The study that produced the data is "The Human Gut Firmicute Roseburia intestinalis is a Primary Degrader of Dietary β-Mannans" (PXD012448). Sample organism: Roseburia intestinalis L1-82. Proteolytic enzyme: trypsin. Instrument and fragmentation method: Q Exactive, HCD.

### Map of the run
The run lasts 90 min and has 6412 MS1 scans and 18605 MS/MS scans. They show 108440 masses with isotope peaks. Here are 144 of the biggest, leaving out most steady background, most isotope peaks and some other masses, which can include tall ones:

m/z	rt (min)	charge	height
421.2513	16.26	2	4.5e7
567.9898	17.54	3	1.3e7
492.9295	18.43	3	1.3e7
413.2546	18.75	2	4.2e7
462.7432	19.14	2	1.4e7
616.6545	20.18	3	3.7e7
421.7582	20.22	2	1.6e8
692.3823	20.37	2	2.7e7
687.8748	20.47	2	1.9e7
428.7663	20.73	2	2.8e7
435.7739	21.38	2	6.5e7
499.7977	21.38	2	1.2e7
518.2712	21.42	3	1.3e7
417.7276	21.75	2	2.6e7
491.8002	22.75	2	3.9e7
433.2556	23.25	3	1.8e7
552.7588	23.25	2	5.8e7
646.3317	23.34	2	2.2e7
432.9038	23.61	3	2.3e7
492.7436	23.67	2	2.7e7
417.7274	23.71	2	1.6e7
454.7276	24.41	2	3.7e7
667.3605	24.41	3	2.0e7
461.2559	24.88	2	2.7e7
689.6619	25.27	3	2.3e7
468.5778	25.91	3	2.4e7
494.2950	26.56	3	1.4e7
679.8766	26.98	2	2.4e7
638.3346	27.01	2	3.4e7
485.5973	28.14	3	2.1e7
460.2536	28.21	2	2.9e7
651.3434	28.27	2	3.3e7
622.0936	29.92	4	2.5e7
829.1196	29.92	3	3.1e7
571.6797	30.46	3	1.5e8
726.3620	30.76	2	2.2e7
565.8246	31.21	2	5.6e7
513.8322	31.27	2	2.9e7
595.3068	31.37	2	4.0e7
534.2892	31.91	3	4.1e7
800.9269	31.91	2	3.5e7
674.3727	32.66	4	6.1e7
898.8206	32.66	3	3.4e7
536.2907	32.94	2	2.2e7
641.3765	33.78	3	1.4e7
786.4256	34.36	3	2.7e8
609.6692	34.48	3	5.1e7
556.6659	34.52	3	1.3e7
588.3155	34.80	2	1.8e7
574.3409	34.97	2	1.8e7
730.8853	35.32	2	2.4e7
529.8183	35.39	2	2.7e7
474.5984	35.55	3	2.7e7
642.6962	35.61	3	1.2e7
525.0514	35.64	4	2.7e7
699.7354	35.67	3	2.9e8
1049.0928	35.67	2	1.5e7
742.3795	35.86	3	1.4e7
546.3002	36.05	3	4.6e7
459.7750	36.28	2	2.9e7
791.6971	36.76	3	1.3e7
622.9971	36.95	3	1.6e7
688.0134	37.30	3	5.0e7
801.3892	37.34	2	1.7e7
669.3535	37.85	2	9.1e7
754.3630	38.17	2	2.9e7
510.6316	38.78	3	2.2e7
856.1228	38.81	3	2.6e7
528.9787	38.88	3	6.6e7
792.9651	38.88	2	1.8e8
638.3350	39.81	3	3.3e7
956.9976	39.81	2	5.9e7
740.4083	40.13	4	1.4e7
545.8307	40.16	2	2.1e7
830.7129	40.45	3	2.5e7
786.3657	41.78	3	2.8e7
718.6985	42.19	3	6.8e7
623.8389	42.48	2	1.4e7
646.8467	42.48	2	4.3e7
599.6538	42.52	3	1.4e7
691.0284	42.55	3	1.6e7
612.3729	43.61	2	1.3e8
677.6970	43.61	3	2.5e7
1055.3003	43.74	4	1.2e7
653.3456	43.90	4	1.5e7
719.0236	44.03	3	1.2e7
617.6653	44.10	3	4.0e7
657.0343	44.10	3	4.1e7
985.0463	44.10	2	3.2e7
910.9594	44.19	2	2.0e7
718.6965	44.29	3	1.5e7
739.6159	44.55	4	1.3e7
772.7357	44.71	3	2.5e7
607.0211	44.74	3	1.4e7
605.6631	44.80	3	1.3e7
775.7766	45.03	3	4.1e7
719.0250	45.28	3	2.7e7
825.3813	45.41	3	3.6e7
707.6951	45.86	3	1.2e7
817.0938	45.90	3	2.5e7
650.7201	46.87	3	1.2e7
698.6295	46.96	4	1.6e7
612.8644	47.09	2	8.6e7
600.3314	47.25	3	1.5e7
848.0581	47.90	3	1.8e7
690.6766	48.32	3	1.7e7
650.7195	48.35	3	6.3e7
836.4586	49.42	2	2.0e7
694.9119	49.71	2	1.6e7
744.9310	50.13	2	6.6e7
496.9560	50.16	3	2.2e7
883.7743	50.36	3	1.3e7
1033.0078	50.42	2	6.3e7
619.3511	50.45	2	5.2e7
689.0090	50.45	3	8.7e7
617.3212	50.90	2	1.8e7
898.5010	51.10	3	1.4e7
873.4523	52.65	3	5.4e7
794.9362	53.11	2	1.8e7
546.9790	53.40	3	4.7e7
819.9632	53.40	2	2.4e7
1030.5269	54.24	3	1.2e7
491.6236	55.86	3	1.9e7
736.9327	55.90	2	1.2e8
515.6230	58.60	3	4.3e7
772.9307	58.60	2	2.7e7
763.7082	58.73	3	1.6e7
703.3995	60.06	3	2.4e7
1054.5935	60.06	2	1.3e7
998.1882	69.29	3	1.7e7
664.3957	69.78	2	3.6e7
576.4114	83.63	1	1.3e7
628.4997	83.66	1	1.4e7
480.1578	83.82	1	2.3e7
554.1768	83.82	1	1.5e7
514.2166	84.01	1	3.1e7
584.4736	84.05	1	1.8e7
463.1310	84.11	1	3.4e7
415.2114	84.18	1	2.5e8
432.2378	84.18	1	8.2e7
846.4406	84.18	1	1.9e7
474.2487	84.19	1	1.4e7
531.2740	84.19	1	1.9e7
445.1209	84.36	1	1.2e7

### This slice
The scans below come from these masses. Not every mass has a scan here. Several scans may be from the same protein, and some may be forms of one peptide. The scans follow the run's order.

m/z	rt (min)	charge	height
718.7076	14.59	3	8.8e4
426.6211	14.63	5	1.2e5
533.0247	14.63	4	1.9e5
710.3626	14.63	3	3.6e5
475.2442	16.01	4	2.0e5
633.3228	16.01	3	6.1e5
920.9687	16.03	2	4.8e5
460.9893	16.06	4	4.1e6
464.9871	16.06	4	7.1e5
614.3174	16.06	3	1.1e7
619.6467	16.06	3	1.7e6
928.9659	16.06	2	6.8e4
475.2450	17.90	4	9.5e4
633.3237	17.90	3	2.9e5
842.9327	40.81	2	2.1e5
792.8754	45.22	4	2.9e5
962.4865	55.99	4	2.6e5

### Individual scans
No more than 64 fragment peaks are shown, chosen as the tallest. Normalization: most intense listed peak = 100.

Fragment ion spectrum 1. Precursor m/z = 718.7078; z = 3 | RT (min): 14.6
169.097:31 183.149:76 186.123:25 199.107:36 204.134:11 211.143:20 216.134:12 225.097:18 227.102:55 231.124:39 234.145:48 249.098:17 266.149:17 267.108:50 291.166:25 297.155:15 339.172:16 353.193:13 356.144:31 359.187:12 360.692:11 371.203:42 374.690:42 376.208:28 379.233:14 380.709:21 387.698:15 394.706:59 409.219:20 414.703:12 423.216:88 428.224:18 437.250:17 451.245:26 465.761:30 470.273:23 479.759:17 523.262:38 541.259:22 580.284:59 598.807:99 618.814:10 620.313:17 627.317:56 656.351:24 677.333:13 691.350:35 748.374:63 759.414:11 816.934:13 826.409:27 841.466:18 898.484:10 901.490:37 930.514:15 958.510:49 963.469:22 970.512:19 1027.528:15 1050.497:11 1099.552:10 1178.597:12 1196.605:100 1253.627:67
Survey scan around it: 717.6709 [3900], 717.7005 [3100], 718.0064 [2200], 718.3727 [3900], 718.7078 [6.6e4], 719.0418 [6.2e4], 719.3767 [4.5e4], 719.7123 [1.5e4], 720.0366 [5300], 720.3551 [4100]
Fragment annotation: y2 +SK = 234.145, y3 +H = 371.203, y4 +V = 470.273, y5 +W = 656.351, y7 +GK = 841.466, y8 +E = 970.512, y9 +E = 1099.552, y10 +P = 1196.605, y10 2+ = 598.807, b4 = 451.245, b5 +E = 580.284, b6 +P = 677.333, b6 2+ = 339.172, b7 +A = 748.374, b7 2+ = 374.690, b8 2+ +P = 423.216, b9 +I = 958.510, b9 2+ = 479.759, y2-H2O = 216.134, y3-H2O = 353.193, y10-H2O = 1178.597, b3-NH3 = 297.155, b8-NH3 2+ = 414.703, a9 = 930.514, internal PA = 169.097, internal PI-CO = 183.149, internal GK = 186.123, internal EP-CO = 199.107, internal PI = 211.143, internal HS = 225.097, internal EP = 227.102, internal HE-H2O = 249.098, internal PAP = 266.149, internal HE = 267.108, internal PEE = 356.144, internal PAPI = 379.233, internal PEEGK = 541.259
Best match: [Carbamidomethyl]-GAKHEPAPIPEEGKWVHSK
Certainty: favoured, 65%
Other contenders: GAK[Carbamidomethyl]HEPAPIPEEGKWVHSK, outside chance, 5%
The fragments leave the site open.
From: NIF system FeS cluster assembly NifU N-terminal domain-containing protein (RIL182_01791, C7GFG2), if the peptide is right

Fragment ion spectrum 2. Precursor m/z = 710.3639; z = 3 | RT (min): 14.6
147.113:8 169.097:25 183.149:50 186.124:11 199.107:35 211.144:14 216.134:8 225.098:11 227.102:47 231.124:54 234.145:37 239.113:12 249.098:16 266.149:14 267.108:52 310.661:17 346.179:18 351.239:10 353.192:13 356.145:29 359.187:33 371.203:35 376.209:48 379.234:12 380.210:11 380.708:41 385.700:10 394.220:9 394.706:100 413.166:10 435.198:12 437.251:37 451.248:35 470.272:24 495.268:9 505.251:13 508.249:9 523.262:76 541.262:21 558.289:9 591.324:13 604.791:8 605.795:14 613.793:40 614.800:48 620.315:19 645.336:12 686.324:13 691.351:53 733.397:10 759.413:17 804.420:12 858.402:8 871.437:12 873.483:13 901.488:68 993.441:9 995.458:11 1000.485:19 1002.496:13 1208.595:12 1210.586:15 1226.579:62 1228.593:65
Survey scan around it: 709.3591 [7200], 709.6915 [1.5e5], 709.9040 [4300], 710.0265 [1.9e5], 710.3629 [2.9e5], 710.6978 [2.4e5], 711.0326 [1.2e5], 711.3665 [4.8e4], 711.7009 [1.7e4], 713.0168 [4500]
Fragment annotation: y1 +K = 147.113, y2 +S = 234.145, y3 +H = 371.203, y4 +V = 470.272, y8 = 1002.496, y10 +PE = 1228.593, y10 2+ = 614.800, b4 = 394.220, b5 +E = 523.262, b6 +P = 620.315, b6 2+ = 310.661, b7 +A = 691.351, b7 2+ = 346.179, b8 2+ +P = 394.706, b9 +I = 901.488, b9 2+ = 451.248, y2-H2O = 216.134, y3-H2O = 353.192, y10-H2O = 1210.586, y10-H2O 2+ = 605.795, b4-H2O = 376.209, b5-H2O = 505.251, b8-H2O 2+ = 385.700, b16-NH3 2+ = 871.437, a5 = 495.268, internal PA = 169.097, internal PI-CO = 183.149, internal GK = 186.124, internal EP-CO = 199.107, internal PI = 211.144, internal HS = 225.098, internal EP = 227.102, internal HE-CO = 239.113, internal HE-H2O = 249.098, internal PAP = 266.149, internal HE = 267.108, internal PEE = 356.145, internal PAPI = 379.234, internal PEEG = 413.166, internal HEPA = 435.198, internal PEEGK = 541.262
Best match: GAKHEPAPIPEEGKW[Dioxidation]VHSK
Certainty: probable, 85%
From: NIF system FeS cluster assembly NifU N-terminal domain-containing protein (RIL182_01791, C7GFG2)

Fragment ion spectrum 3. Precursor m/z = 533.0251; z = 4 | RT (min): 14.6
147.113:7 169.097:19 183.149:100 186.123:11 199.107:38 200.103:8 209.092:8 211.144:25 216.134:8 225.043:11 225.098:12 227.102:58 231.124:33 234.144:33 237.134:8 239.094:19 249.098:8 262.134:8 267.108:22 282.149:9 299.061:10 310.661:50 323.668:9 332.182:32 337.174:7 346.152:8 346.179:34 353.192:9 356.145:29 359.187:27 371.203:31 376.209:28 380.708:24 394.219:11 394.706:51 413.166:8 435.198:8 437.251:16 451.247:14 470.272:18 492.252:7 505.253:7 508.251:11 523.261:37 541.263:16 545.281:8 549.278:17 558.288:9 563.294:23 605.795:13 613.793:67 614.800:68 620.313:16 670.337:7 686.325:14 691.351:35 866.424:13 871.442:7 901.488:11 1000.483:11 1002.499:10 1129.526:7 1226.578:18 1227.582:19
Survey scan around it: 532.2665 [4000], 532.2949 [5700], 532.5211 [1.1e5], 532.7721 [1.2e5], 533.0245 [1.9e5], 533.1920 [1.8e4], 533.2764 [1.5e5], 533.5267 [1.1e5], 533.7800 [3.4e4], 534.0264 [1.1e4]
The same neutral mass as scan 2, at another charge and at about the same time. Shared peaks include that scan's b9, b9 2+, y1, y2, y3, y4, y8 and y10 2+.
Fragment annotation: y1 +K = 147.113, y2 +S = 234.144, y3 +H = 371.203, y4 +V = 470.272, y8 = 1002.499, y10 2+ +PE = 614.800, b4 = 394.219, b5 +E = 523.261, b5 2+ = 262.134, b6 +P = 620.313, b6 2+ = 310.661, b7 +A = 691.351, b7 2+ = 346.179, b7 3+ = 231.124, b8 2+ +P = 394.706, b9 +I = 901.488, b9 2+ = 451.247, y2-H2O = 216.134, y3-H2O = 353.192, y10-H2O 2+ = 605.795, b4-H2O = 376.209, b5-H2O = 505.253, b7-H2O 2+ = 337.174, internal PA = 169.097, internal PI-CO = 183.149, internal GK = 186.123, internal EP-CO = 199.107, internal EP-H2O = 209.092, internal PI = 211.144, internal HS = 225.098, internal EP = 227.102, internal VH = 237.134, internal HE-H2O = 249.098, internal HE = 267.108, internal PEE = 356.145, internal PEEG = 413.166, internal HEPA = 435.198, internal KHEP = 492.252, internal PEEGK = 541.263
Best match: GAKHEPAPIPEEGKW[Dioxidation]VHSK
Certainty: probable, 85%
From: NIF system FeS cluster assembly NifU N-terminal domain-containing protein (RIL182_01791, C7GFG2)

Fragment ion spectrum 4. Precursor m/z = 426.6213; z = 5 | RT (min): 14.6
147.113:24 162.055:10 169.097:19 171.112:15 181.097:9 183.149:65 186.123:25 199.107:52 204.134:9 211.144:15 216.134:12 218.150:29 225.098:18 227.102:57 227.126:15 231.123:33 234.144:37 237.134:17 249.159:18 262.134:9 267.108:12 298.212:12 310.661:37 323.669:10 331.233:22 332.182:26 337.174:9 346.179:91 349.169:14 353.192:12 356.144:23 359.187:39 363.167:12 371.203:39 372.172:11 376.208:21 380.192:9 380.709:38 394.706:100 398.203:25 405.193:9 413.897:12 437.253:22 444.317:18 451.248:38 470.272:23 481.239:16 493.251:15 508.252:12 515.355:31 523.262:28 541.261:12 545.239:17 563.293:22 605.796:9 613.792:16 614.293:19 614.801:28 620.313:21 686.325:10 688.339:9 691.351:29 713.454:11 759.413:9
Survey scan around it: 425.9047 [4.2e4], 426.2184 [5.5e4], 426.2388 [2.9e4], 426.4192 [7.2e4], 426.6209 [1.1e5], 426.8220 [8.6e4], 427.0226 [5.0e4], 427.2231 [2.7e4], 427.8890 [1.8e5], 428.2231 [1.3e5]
Same neutral mass as scan 2, in a different charge state and at about the same time. Shared peaks include scan 2's b7 2+, b8 2+, b9 2+, y1, y2, y3, y4 and y10 2+.
Fragment annotation: y1 +K = 147.113, y2 +S = 234.144, y3 +H = 371.203, y4 +V = 470.272, y5 +W[Dioxidation] = 688.339, y10 2+ = 614.801, b5 = 523.262, b5 2+ = 262.134, b6 +P = 620.313, b6 2+ = 310.661, b7 +A = 691.351, b7 2+ = 346.179, b7 3+ = 231.123, b8 2+ +P = 394.706, b9 2+ +I = 451.248, y2-H2O = 216.134, y3-H2O = 353.192, y4-NH3 2+ = 227.126, y10-H2O 2+ = 605.796, b4-H2O = 376.208, b7-H2O 2+ = 337.174, internal PA = 169.097, internal PI-CO = 183.149, internal GK = 186.123, internal EP-CO = 199.107, internal PI = 211.144, internal HS = 225.098, internal EP = 227.102, internal VH = 237.134, internal HE = 267.108, internal PEE = 356.144, internal PEEGK = 541.261
Best match: GAKHEPAPIPEEGKW[Dioxidation]VHSK
Certainty: probable, 90%
From: NIF system FeS cluster assembly NifU N-terminal domain-containing protein (RIL182_01791, C7GFG2)

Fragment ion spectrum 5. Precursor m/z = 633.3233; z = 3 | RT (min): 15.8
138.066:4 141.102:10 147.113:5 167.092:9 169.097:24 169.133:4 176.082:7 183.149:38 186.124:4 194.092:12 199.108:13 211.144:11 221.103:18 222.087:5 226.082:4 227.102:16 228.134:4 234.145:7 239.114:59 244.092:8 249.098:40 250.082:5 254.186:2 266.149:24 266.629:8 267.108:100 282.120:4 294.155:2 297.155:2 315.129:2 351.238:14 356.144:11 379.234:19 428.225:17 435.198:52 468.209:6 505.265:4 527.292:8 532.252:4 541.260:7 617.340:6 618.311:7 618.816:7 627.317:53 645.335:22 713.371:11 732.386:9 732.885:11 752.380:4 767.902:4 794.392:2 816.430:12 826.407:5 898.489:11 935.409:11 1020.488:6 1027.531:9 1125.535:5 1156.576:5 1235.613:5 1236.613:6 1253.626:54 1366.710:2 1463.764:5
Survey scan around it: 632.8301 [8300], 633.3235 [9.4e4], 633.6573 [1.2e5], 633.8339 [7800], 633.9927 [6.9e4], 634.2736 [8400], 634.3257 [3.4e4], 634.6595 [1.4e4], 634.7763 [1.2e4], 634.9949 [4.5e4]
Fragment annotation: y1 +K = 147.113, y2 +S = 234.145, y3 +H[Carbamidomethyl] = 428.225, y4 +V = 527.292, y5 +W = 713.371, y7 +GK = 898.489, y8 +E = 1027.531, y9 +E = 1156.576, y10 +P = 1253.626, y10 2+ = 627.317, y11 +I = 1366.710, y12 +P = 1463.764, y12 2+ = 732.386, y13 2+ +A = 767.902, y14 2+ +P = 816.430, b2 +HE = 267.108, b4 +PA = 435.198, b5 +P = 532.252, b5 2+ = 266.629, b6 +I = 645.335, y8-H2O 2+ = 505.265, y10-H2O = 1235.613, y10-H2O 2+ = 618.311, b2-H2O = 249.098, a2 = 239.114, a6 = 617.340, internal PA-CO = 141.102, internal PA = 169.097, internal PI-CO = 183.149, internal GK = 186.124, internal EP-CO = 199.108, internal PI = 211.144, internal EP = 227.102, internal PAP = 266.149, internal H[Carbamidomethyl]S = 282.120, internal VH[Carbamidomethyl] = 294.155, internal PEE = 356.144, internal PAPI = 379.234, internal PEEGK = 541.260, y10-H2O 2+ isotope = 618.816, y12 2+ isotope = 732.885, y10-H2O isotope = 1236.613
Best match: HEPAPIPEEGKWVH[Carbamidomethyl]SK
Certainty: probable, 90%
From: NIF system FeS cluster assembly NifU N-terminal domain-containing protein (RIL182_01791, C7GFG2)

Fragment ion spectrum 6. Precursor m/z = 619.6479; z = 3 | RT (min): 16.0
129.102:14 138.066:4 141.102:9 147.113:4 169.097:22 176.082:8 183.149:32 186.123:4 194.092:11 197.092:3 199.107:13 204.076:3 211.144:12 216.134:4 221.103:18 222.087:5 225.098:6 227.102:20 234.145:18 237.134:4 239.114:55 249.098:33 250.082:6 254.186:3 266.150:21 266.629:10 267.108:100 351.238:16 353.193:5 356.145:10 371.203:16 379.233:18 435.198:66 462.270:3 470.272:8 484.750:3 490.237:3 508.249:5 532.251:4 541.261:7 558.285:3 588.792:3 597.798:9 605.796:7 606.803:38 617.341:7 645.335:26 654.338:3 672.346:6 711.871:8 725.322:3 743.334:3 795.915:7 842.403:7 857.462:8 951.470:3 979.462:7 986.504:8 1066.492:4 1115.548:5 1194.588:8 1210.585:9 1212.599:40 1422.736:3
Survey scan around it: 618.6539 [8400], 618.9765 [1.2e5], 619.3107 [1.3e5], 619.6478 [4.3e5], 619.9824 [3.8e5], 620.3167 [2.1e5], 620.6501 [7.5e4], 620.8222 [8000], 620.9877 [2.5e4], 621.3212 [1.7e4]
Relative to scan 5, this peptide measures about 41.03 Da lighter. Shared peaks include that scan's b2, b4, b5, b5 2+, b6, y1 and y2. Moved by the same mass: scan 5's y5 to 672.346, y7 to 857.462, y8 to 986.504, y9 to 1115.548, y10 to 1212.599.
Fragment annotation: y1 +K = 147.113, y2 +S = 234.145, y3 +H = 371.203, y4 +V = 470.272, y5 +W[Oxidation] = 672.346, y7 +GK = 857.462, y8 +E = 986.504, y9 +E = 1115.548, y10 +P = 1212.599, y10 2+ = 606.803, y12 +PI = 1422.736, y12 2+ = 711.871, y14 2+ +PA = 795.915, b2 +HE = 267.108, b4 +PA = 435.198, b5 +P = 532.251, b5 2+ = 266.629, b6 +I = 645.335, y1-H2O = 129.102, y2-H2O = 216.134, y3-H2O = 353.193, y5-H2O = 654.338, y8-H2O 2+ = 484.750, y10-H2O = 1194.588, y10-H2O 2+ = 597.798, b2-H2O = 249.098, a2 = 239.114, a6 = 617.341, internal PA-CO = 141.102, internal PA = 169.097, internal PI-CO = 183.149, internal GK = 186.123, internal EP-CO = 199.107, internal PI = 211.144, internal HS = 225.098, internal EP = 227.102, internal VH = 237.134, internal PAP = 266.150, internal PEE = 356.145, internal PAPI = 379.233, internal PEEGK = 541.261, internal PEEGKW[Oxidation] = 743.334
Best match: HEPAPIPEEGKW[Oxidation]VHSK
Certainty: probable, 90%
From: NIF system FeS cluster assembly NifU N-terminal domain-containing protein (RIL182_01791, C7GFG2)

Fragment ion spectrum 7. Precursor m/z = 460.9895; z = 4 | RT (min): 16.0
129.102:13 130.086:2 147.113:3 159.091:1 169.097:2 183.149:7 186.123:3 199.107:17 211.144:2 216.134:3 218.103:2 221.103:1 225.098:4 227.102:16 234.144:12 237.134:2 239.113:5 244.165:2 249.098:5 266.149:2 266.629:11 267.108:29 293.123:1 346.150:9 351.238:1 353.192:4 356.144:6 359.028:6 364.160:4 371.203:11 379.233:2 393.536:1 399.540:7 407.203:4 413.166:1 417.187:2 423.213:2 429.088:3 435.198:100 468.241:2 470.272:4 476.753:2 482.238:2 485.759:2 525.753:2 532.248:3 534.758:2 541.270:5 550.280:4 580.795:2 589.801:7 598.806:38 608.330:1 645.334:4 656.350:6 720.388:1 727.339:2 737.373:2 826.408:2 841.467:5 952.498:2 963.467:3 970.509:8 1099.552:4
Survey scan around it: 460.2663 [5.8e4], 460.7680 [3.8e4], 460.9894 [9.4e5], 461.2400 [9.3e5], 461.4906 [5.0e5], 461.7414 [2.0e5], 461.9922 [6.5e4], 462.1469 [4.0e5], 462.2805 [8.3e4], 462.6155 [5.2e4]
Relative to scan 5, the neutral mass is about 57.02 Da lighter. Shared peaks include scan 5's b2, b4, b5, b5 2+, b6, y1 and y2. Moved by the same mass: scan 5's y3 to 371.203, y4 to 470.272, y5 to 656.350, y7 to 841.467, y8 to 970.509.
Fragment annotation: y1 +K = 147.113, y2 +S = 234.144, y3 +H = 371.203, y4 +V = 470.272, y5 +W = 656.350, y7 +GK = 841.467, y8 +E = 970.509, y8 2+ = 485.759, y9 +E = 1099.552, y9 2+ = 550.280, y10 2+ +P = 598.806, y10 3+ = 399.540, b2 +HE = 267.108, b3 +P = 364.160, b4 +A = 435.198, b4 2+ = 218.103, b5 +P = 532.248, b5 2+ = 266.629, b6 +I = 645.334, y1-H2O = 129.102, y1-NH3 = 130.086, y2-H2O = 216.134, y3-H2O = 353.192, y8-H2O = 952.498, y8-H2O 2+ = 476.753, y9-H2O 2+ = 541.270, y10-H2O 2+ = 589.801, b2-H2O = 249.098, b3-H2O = 346.150, b4-H2O = 417.187, a2 = 239.113, a4 = 407.203, internal PA = 169.097, internal PI-CO = 183.149, internal GK = 186.123, internal EP-CO = 199.107, internal PI = 211.144, internal HS = 225.098, internal EP = 227.102, internal VH = 237.134, internal PAP = 266.149, internal PEE = 356.144, internal PAPI = 379.233, internal PEEG = 413.166, internal WVH = 423.213, internal PEEGKW = 727.339, immonium W = 159.091
Best match: HEPAPIPEEGKWVHSK
Certainty: secure, 99%
From: NIF system FeS cluster assembly NifU N-terminal domain-containing protein (RIL182_01791, C7GFG2)

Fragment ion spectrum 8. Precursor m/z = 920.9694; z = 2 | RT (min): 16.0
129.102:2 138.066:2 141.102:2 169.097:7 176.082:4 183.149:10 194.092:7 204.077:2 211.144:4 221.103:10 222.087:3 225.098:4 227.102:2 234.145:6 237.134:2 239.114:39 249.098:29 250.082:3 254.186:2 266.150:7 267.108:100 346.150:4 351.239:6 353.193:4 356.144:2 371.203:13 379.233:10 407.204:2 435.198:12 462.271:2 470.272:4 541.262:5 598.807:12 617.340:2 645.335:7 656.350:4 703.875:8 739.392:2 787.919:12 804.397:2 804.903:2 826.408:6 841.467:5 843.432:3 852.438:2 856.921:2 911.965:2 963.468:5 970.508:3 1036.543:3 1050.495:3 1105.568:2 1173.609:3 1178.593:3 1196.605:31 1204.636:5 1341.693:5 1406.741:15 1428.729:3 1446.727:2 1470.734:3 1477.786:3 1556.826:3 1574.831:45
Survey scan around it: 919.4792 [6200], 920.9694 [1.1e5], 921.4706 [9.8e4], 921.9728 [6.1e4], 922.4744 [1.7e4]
Same neutral mass as scan 7, at another charge and at about the same time. Shared peaks include that scan's b6, y2, y3, y4, y5, y7, y8 and y10 2+.
Fragment annotation: y2 +SK = 234.145, y3 +H = 371.203, y4 +V = 470.272, y5 +W = 656.350, y7 +GK = 841.467, y8 +E = 970.508, y10 +PE = 1196.605, y10 2+ = 598.807, y12 +PI = 1406.741, y12 2+ = 703.875, y13 +A = 1477.786, y13 2+ = 739.392, y14 +P = 1574.831, y14 2+ = 787.919, y15 2+ +E = 852.438, b2 +HE = 267.108, b4 +PA = 435.198, b6 +PI = 645.335, b13 = 1470.734, b14 2+ +H = 804.397, y1-H2O = 129.102, y3-H2O = 353.193, y10-H2O = 1178.593, y14-H2O = 1556.826, y15-H2O 2+ = 843.432, b2-H2O = 249.098, b3-H2O = 346.150, a2 = 239.114, a4 = 407.204, a6 = 617.340, precursor-H2O 2+ = 911.965, internal PA-CO = 141.102, internal PA = 169.097, internal PI-CO = 183.149, internal PI = 211.144, internal HS = 225.098, internal EP = 227.102, internal VH = 237.134, internal PAP = 266.150, internal PEE = 356.144, internal PAPI = 379.233, internal PEEGK = 541.262, b14 2+ isotope = 804.903
Best match: HEPAPIPEEGKWVHSK
Certainty: secure, 99%
From: NIF system FeS cluster assembly NifU N-terminal domain-containing protein (RIL182_01791, C7GFG2)

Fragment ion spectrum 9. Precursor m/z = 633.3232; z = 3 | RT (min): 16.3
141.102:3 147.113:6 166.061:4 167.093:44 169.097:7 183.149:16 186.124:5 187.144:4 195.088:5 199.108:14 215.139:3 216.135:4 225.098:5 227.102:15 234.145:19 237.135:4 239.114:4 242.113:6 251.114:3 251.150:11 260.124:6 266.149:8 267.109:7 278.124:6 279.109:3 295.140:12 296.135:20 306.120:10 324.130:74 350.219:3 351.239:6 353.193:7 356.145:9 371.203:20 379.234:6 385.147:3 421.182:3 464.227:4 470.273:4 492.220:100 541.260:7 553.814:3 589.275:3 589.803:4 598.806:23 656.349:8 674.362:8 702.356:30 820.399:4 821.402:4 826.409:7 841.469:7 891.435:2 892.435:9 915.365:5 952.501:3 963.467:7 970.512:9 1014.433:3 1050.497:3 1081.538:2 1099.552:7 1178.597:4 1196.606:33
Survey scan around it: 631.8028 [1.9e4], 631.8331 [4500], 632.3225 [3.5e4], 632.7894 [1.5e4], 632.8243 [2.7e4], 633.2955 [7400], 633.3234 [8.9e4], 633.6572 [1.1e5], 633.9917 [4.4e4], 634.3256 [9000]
Against scan 7, the neutral mass is about 57.02 Da heavier. Recurring here: scan 7's y2, y3, y4, y5, y7, y8, y9 and y10 2+. Moved by the same mass, divided by the ion's charge: that scan's b2 to 324.130, b3 to 421.182, b4 to 492.220, b5 to 589.275, b5 2+ to 295.140.
Fragment annotation: y1 +K = 147.113, y2 +S = 234.145, y3 +H = 371.203, y4 +V = 470.273, y5 +W = 656.349, y7 +GK = 841.469, y8 +E = 970.512, y9 +E = 1099.552, y10 +P = 1196.606, y10 2+ = 598.806, b1 +[Carbamidomethyl]-H = 195.088, b2 +E = 324.130, b3 +P = 421.182, b4 +A = 492.220, b5 +P = 589.275, b5 2+ = 295.140, b6 +I = 702.356, y2-H2O = 216.135, y3-H2O = 353.193, y8-H2O = 952.501, y9-H2O = 1081.538, y10-H2O = 1178.597, y10-H2O 2+ = 589.803, b2-H2O = 306.120, a1 = 167.093, a2 = 296.135, a4 = 464.227, a6 = 674.362, internal PA-CO = 141.102, internal PA = 169.097, internal GK = 186.124, internal EP-CO = 199.108, internal HS = 225.098, internal EP = 227.102, internal VH = 237.135, internal PAP = 266.149, internal PEE = 356.145, internal PAPI = 379.234, internal PEEGK = 541.260
Best match: [Carbamidomethyl]-HEPAPIPEEGKWVHSK
Certainty: favoured, 80%
Other contenders: H[Carbamidomethyl]EPAPIPEEGKWVHSK, outside chance, 5%
The fragments leave the site open.
From: NIF system FeS cluster assembly NifU N-terminal domain-containing protein (RIL182_01791, C7GFG2)

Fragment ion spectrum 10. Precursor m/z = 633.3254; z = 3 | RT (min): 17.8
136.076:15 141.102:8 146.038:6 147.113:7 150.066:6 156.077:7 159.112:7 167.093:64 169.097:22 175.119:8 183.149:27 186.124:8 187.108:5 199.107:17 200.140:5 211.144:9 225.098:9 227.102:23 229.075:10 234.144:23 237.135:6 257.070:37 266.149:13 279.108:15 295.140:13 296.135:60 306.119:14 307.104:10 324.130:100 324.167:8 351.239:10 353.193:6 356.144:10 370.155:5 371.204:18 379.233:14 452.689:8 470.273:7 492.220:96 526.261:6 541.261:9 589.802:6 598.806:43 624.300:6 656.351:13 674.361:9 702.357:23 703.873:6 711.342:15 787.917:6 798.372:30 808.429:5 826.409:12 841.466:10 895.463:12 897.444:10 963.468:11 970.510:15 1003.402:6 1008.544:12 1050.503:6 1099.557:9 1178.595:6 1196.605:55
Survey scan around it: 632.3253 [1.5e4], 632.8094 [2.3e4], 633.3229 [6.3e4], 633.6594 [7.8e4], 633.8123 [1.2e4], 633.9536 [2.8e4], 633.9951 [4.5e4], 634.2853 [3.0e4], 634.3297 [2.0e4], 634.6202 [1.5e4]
Compared with scan 7, the neutral mass is about 57.03 Da heavier. Recurring here: that scan's y2, y3, y4, y5, y7, y8, y9 and y10 2+. Shifted by that mass, divided by the ion's charge: that scan's b2 to 324.130, b4 to 492.220, b5 2+ to 295.140, b6 to 702.357.
Fragment annotation: y1 +K = 147.113, y2 +S = 234.144, y3 +H = 371.204, y4 +V = 470.273, y5 +W = 656.351, y7 +GK = 841.466, y8 +E = 970.510, y9 +E = 1099.557, y10 +P = 1196.605, y10 2+ = 598.806, y12 2+ +PI = 703.873, y14 2+ +PA = 787.917, b2 +[Carbamidomethyl]-HE = 324.130, b4 +PA = 492.220, b5 2+ +P = 295.140, b6 +I = 702.357, y3-H2O = 353.193, y10-H2O = 1178.595, y10-H2O 2+ = 589.802, b2-H2O = 306.119, a1 = 167.093, a2 = 296.135, a6 = 674.361, internal PA-CO = 141.102, internal PA = 169.097, internal PI-CO = 183.149, internal GK = 186.124, internal EP-CO = 199.107, internal PI = 211.144, internal HS = 225.098, internal EP = 227.102, internal VH = 237.135, internal PAP = 266.149, internal VHS = 324.167, internal PEE = 356.144, internal PAPI = 379.233, internal PEEGK = 541.261
Best match: [Carbamidomethyl]-HEPAPIPEEGKWVHSK
Certainty: uncertain, 60%
Other contenders: H[Carbamidomethyl]EPAPIPEEGKWVHSK, outside chance, 10%
The fragments leave the site open.
From: NIF system FeS cluster assembly NifU N-terminal domain-containing protein (RIL182_01791, C7GFG2), if the peptide is right

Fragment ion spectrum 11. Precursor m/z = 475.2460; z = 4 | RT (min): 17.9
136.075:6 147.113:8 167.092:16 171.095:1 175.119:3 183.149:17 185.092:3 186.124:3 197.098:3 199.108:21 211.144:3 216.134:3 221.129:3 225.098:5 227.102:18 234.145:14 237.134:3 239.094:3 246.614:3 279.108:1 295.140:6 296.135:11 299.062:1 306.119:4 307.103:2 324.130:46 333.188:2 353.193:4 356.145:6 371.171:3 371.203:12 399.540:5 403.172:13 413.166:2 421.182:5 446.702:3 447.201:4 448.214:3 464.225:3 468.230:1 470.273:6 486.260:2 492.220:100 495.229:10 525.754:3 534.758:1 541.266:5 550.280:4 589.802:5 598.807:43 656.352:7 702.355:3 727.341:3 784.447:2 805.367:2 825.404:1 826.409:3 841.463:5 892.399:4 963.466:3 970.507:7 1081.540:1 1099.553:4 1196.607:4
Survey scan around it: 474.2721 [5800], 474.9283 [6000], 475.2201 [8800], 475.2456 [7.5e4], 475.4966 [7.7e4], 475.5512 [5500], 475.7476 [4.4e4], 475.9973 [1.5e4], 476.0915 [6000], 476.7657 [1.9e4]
Relative to scan 7, the neutral mass is about 57.03 Da heavier. Recurring here: that scan's y4, y5, y7, y8, y9, y9 2+, y10 2+ and y10 3+. Shifted by that mass, divided by the ion's charge: that scan's b2 to 324.130, b3 to 421.182, b4 to 492.220, b4 2+ to 246.614, b5 2+ to 295.140.
Fragment annotation: y1 +K = 147.113, y2 +S = 234.145, y3 +H = 371.203, y4 +V = 470.273, y5 +W = 656.352, y6 +K = 784.447, y7 +G = 841.463, y8 +E = 970.507, y9 +E = 1099.553, y9 2+ = 550.280, y10 +P = 1196.607, y10 2+ = 598.807, y10 3+ = 399.540, b2 +[Carbamidomethyl]-HE = 324.130, b3 +P = 421.182, b4 +A = 492.220, b4 2+ = 246.614, b5 2+ +P = 295.140, b6 +I = 702.355, y2-H2O = 216.134, y3-H2O = 353.193, y9-H2O = 1081.540, y10-H2O 2+ = 589.802, b2-H2O = 306.119, b3-H2O = 403.172, a1 = 167.092, a2 = 296.135, a4 = 464.225, internal PI-CO = 183.149, internal GK = 186.124, internal EP-CO = 199.108, internal PI = 211.144, internal HS = 225.098, internal EP = 227.102, internal VH = 237.134, internal PEE = 356.145, internal PEEG = 413.166, internal PEEGKW = 727.341
Best match: [Carbamidomethyl]-HEPAPIPEEGKWVHSK
Certainty: favoured, 65%
Other contenders: H[Carbamidomethyl]EPAPIPEEGKWVHSK, outside chance, 5%
The fragments leave the site open.
From: NIF system FeS cluster assembly NifU N-terminal domain-containing protein (RIL182_01791, C7GFG2), if the peptide is right

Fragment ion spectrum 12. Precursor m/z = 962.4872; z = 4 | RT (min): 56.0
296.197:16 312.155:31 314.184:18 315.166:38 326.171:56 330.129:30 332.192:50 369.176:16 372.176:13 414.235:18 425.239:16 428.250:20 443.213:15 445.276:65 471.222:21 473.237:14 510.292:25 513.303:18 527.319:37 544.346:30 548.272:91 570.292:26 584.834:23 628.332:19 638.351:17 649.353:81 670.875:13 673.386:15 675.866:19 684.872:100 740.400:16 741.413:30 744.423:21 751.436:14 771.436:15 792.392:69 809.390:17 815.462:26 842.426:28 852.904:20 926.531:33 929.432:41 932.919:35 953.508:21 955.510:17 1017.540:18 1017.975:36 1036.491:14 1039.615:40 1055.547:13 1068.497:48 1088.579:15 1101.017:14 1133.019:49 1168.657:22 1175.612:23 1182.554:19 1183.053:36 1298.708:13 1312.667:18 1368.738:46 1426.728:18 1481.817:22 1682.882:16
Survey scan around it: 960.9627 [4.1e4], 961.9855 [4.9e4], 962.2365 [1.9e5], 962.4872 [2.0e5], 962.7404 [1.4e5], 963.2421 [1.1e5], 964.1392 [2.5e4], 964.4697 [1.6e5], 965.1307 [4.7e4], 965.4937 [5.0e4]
Fragment annotation: y3 +QGK = 332.192, y4 +L = 445.276, y5 +V = 544.346, y6 +E = 673.386, y7 +A = 744.423, y8 +A = 815.462, y10 +AM = 1017.540, y11 +A = 1088.579, y12 +S = 1175.612, y13 +H = 1312.667, y16 2+ +GM[Oxidation]T = 809.390, y17 2+ +S = 852.904, y18 2+ +C[Carbamidomethyl] = 932.919, y20 2+ +IG = 1017.975, y21 2+ +T = 1068.497, y22 2+ +E = 1133.019, y23 2+ +V = 1182.554, b4 = 428.250, b5 +V = 527.319, b8 2+ +KN[Deamidated]G = 414.235, b9 +V = 926.531, b10 +I = 1039.615, b11 +E = 1168.657, b11 2+ = 584.834, b12 2+ +E = 649.353, b13 +A = 1368.738, b13 2+ = 684.872, b14 +L = 1481.817, b14 2+ = 741.413, y3-H2O = 314.184, y3-NH3 = 315.166, y21-CH4SO 2+ = 1036.491, y22-CH4SO 2+ = 1101.017, b3-H2O = 296.197, b5-NH3 = 510.292, b13-H2O 2+ = 675.866, internal EEA = 330.129, internal IEE = 372.176, internal IEEA = 443.213, y23 2+ isotope = 1183.053
Best match: LSLNVKN[Deamidated]GVIEEALVETIGC[Carbamidomethyl]SGM[Oxidation]THSAAMAAEVLQGK picked at isotope +2
Certainty: probable, 90%
From: NIF system FeS cluster assembly NifU N-terminal domain-containing protein (RIL182_01791, C7GFG2)

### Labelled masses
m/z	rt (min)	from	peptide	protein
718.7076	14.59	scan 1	[Carbamidomethyl]-GAKHEPAPIPEEGKWVHSK (uncertain)	NIF system FeS cluster assembly NifU N-terminal domain-containing protein (C7GFG2), if the peptide is right
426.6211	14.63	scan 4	GAKHEPAPIPEEGKW[Dioxidation]VHSK	NIF system FeS cluster assembly NifU N-terminal domain-containing protein (C7GFG2)
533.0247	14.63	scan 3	GAKHEPAPIPEEGKW[Dioxidation]VHSK	NIF system FeS cluster assembly NifU N-terminal domain-containing protein (C7GFG2)
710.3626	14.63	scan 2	GAKHEPAPIPEEGKW[Dioxidation]VHSK	NIF system FeS cluster assembly NifU N-terminal domain-containing protein (C7GFG2)
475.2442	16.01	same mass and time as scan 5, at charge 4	HEPAPIPEEGKWVH[Carbamidomethyl]SK	NIF system FeS cluster assembly NifU N-terminal domain-containing protein (C7GFG2)
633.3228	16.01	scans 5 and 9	HEPAPIPEEGKWVH[Carbamidomethyl]SK	NIF system FeS cluster assembly NifU N-terminal domain-containing protein (C7GFG2)
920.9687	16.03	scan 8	HEPAPIPEEGKWVHSK	NIF system FeS cluster assembly NifU N-terminal domain-containing protein (C7GFG2)
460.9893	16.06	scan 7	HEPAPIPEEGKWVHSK	NIF system FeS cluster assembly NifU N-terminal domain-containing protein (C7GFG2)
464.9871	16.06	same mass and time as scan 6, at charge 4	HEPAPIPEEGKW[Oxidation]VHSK	NIF system FeS cluster assembly NifU N-terminal domain-containing protein (C7GFG2)
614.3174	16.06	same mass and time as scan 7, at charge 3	HEPAPIPEEGKWVHSK	NIF system FeS cluster assembly NifU N-terminal domain-containing protein (C7GFG2)
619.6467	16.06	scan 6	HEPAPIPEEGKW[Oxidation]VHSK	NIF system FeS cluster assembly NifU N-terminal domain-containing protein (C7GFG2)
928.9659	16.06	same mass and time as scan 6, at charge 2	HEPAPIPEEGKW[Oxidation]VHSK	NIF system FeS cluster assembly NifU N-terminal domain-containing protein (C7GFG2)
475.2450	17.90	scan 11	[Carbamidomethyl]-HEPAPIPEEGKWVHSK (uncertain)	NIF system FeS cluster assembly NifU N-terminal domain-containing protein (C7GFG2), if the peptide is right
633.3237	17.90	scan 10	[Carbamidomethyl]-HEPAPIPEEGKWVHSK (uncertain)	NIF system FeS cluster assembly NifU N-terminal domain-containing protein (C7GFG2), if the peptide is right
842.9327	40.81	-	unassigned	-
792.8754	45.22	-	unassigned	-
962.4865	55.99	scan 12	LSLNVKN[Deamidated]GVIEEALVETIGC[Carbamidomethyl]SGM[Oxidation]THSAAMAAEVLQGK picked at isotope +2	NIF system FeS cluster assembly NifU N-terminal domain-containing protein (C7GFG2)

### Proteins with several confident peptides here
- Scans 2, 3, 4, 5, 6, 7, 8, 9 and 12: 3 peptides of NIF system FeS cluster assembly NifU N-terminal domain-containing protein (RIL182_01791, C7GFG2). These scans cover residues 16-34 and 58-94 of its 230 residues. Scans 1, 10 and 11 may belong here too.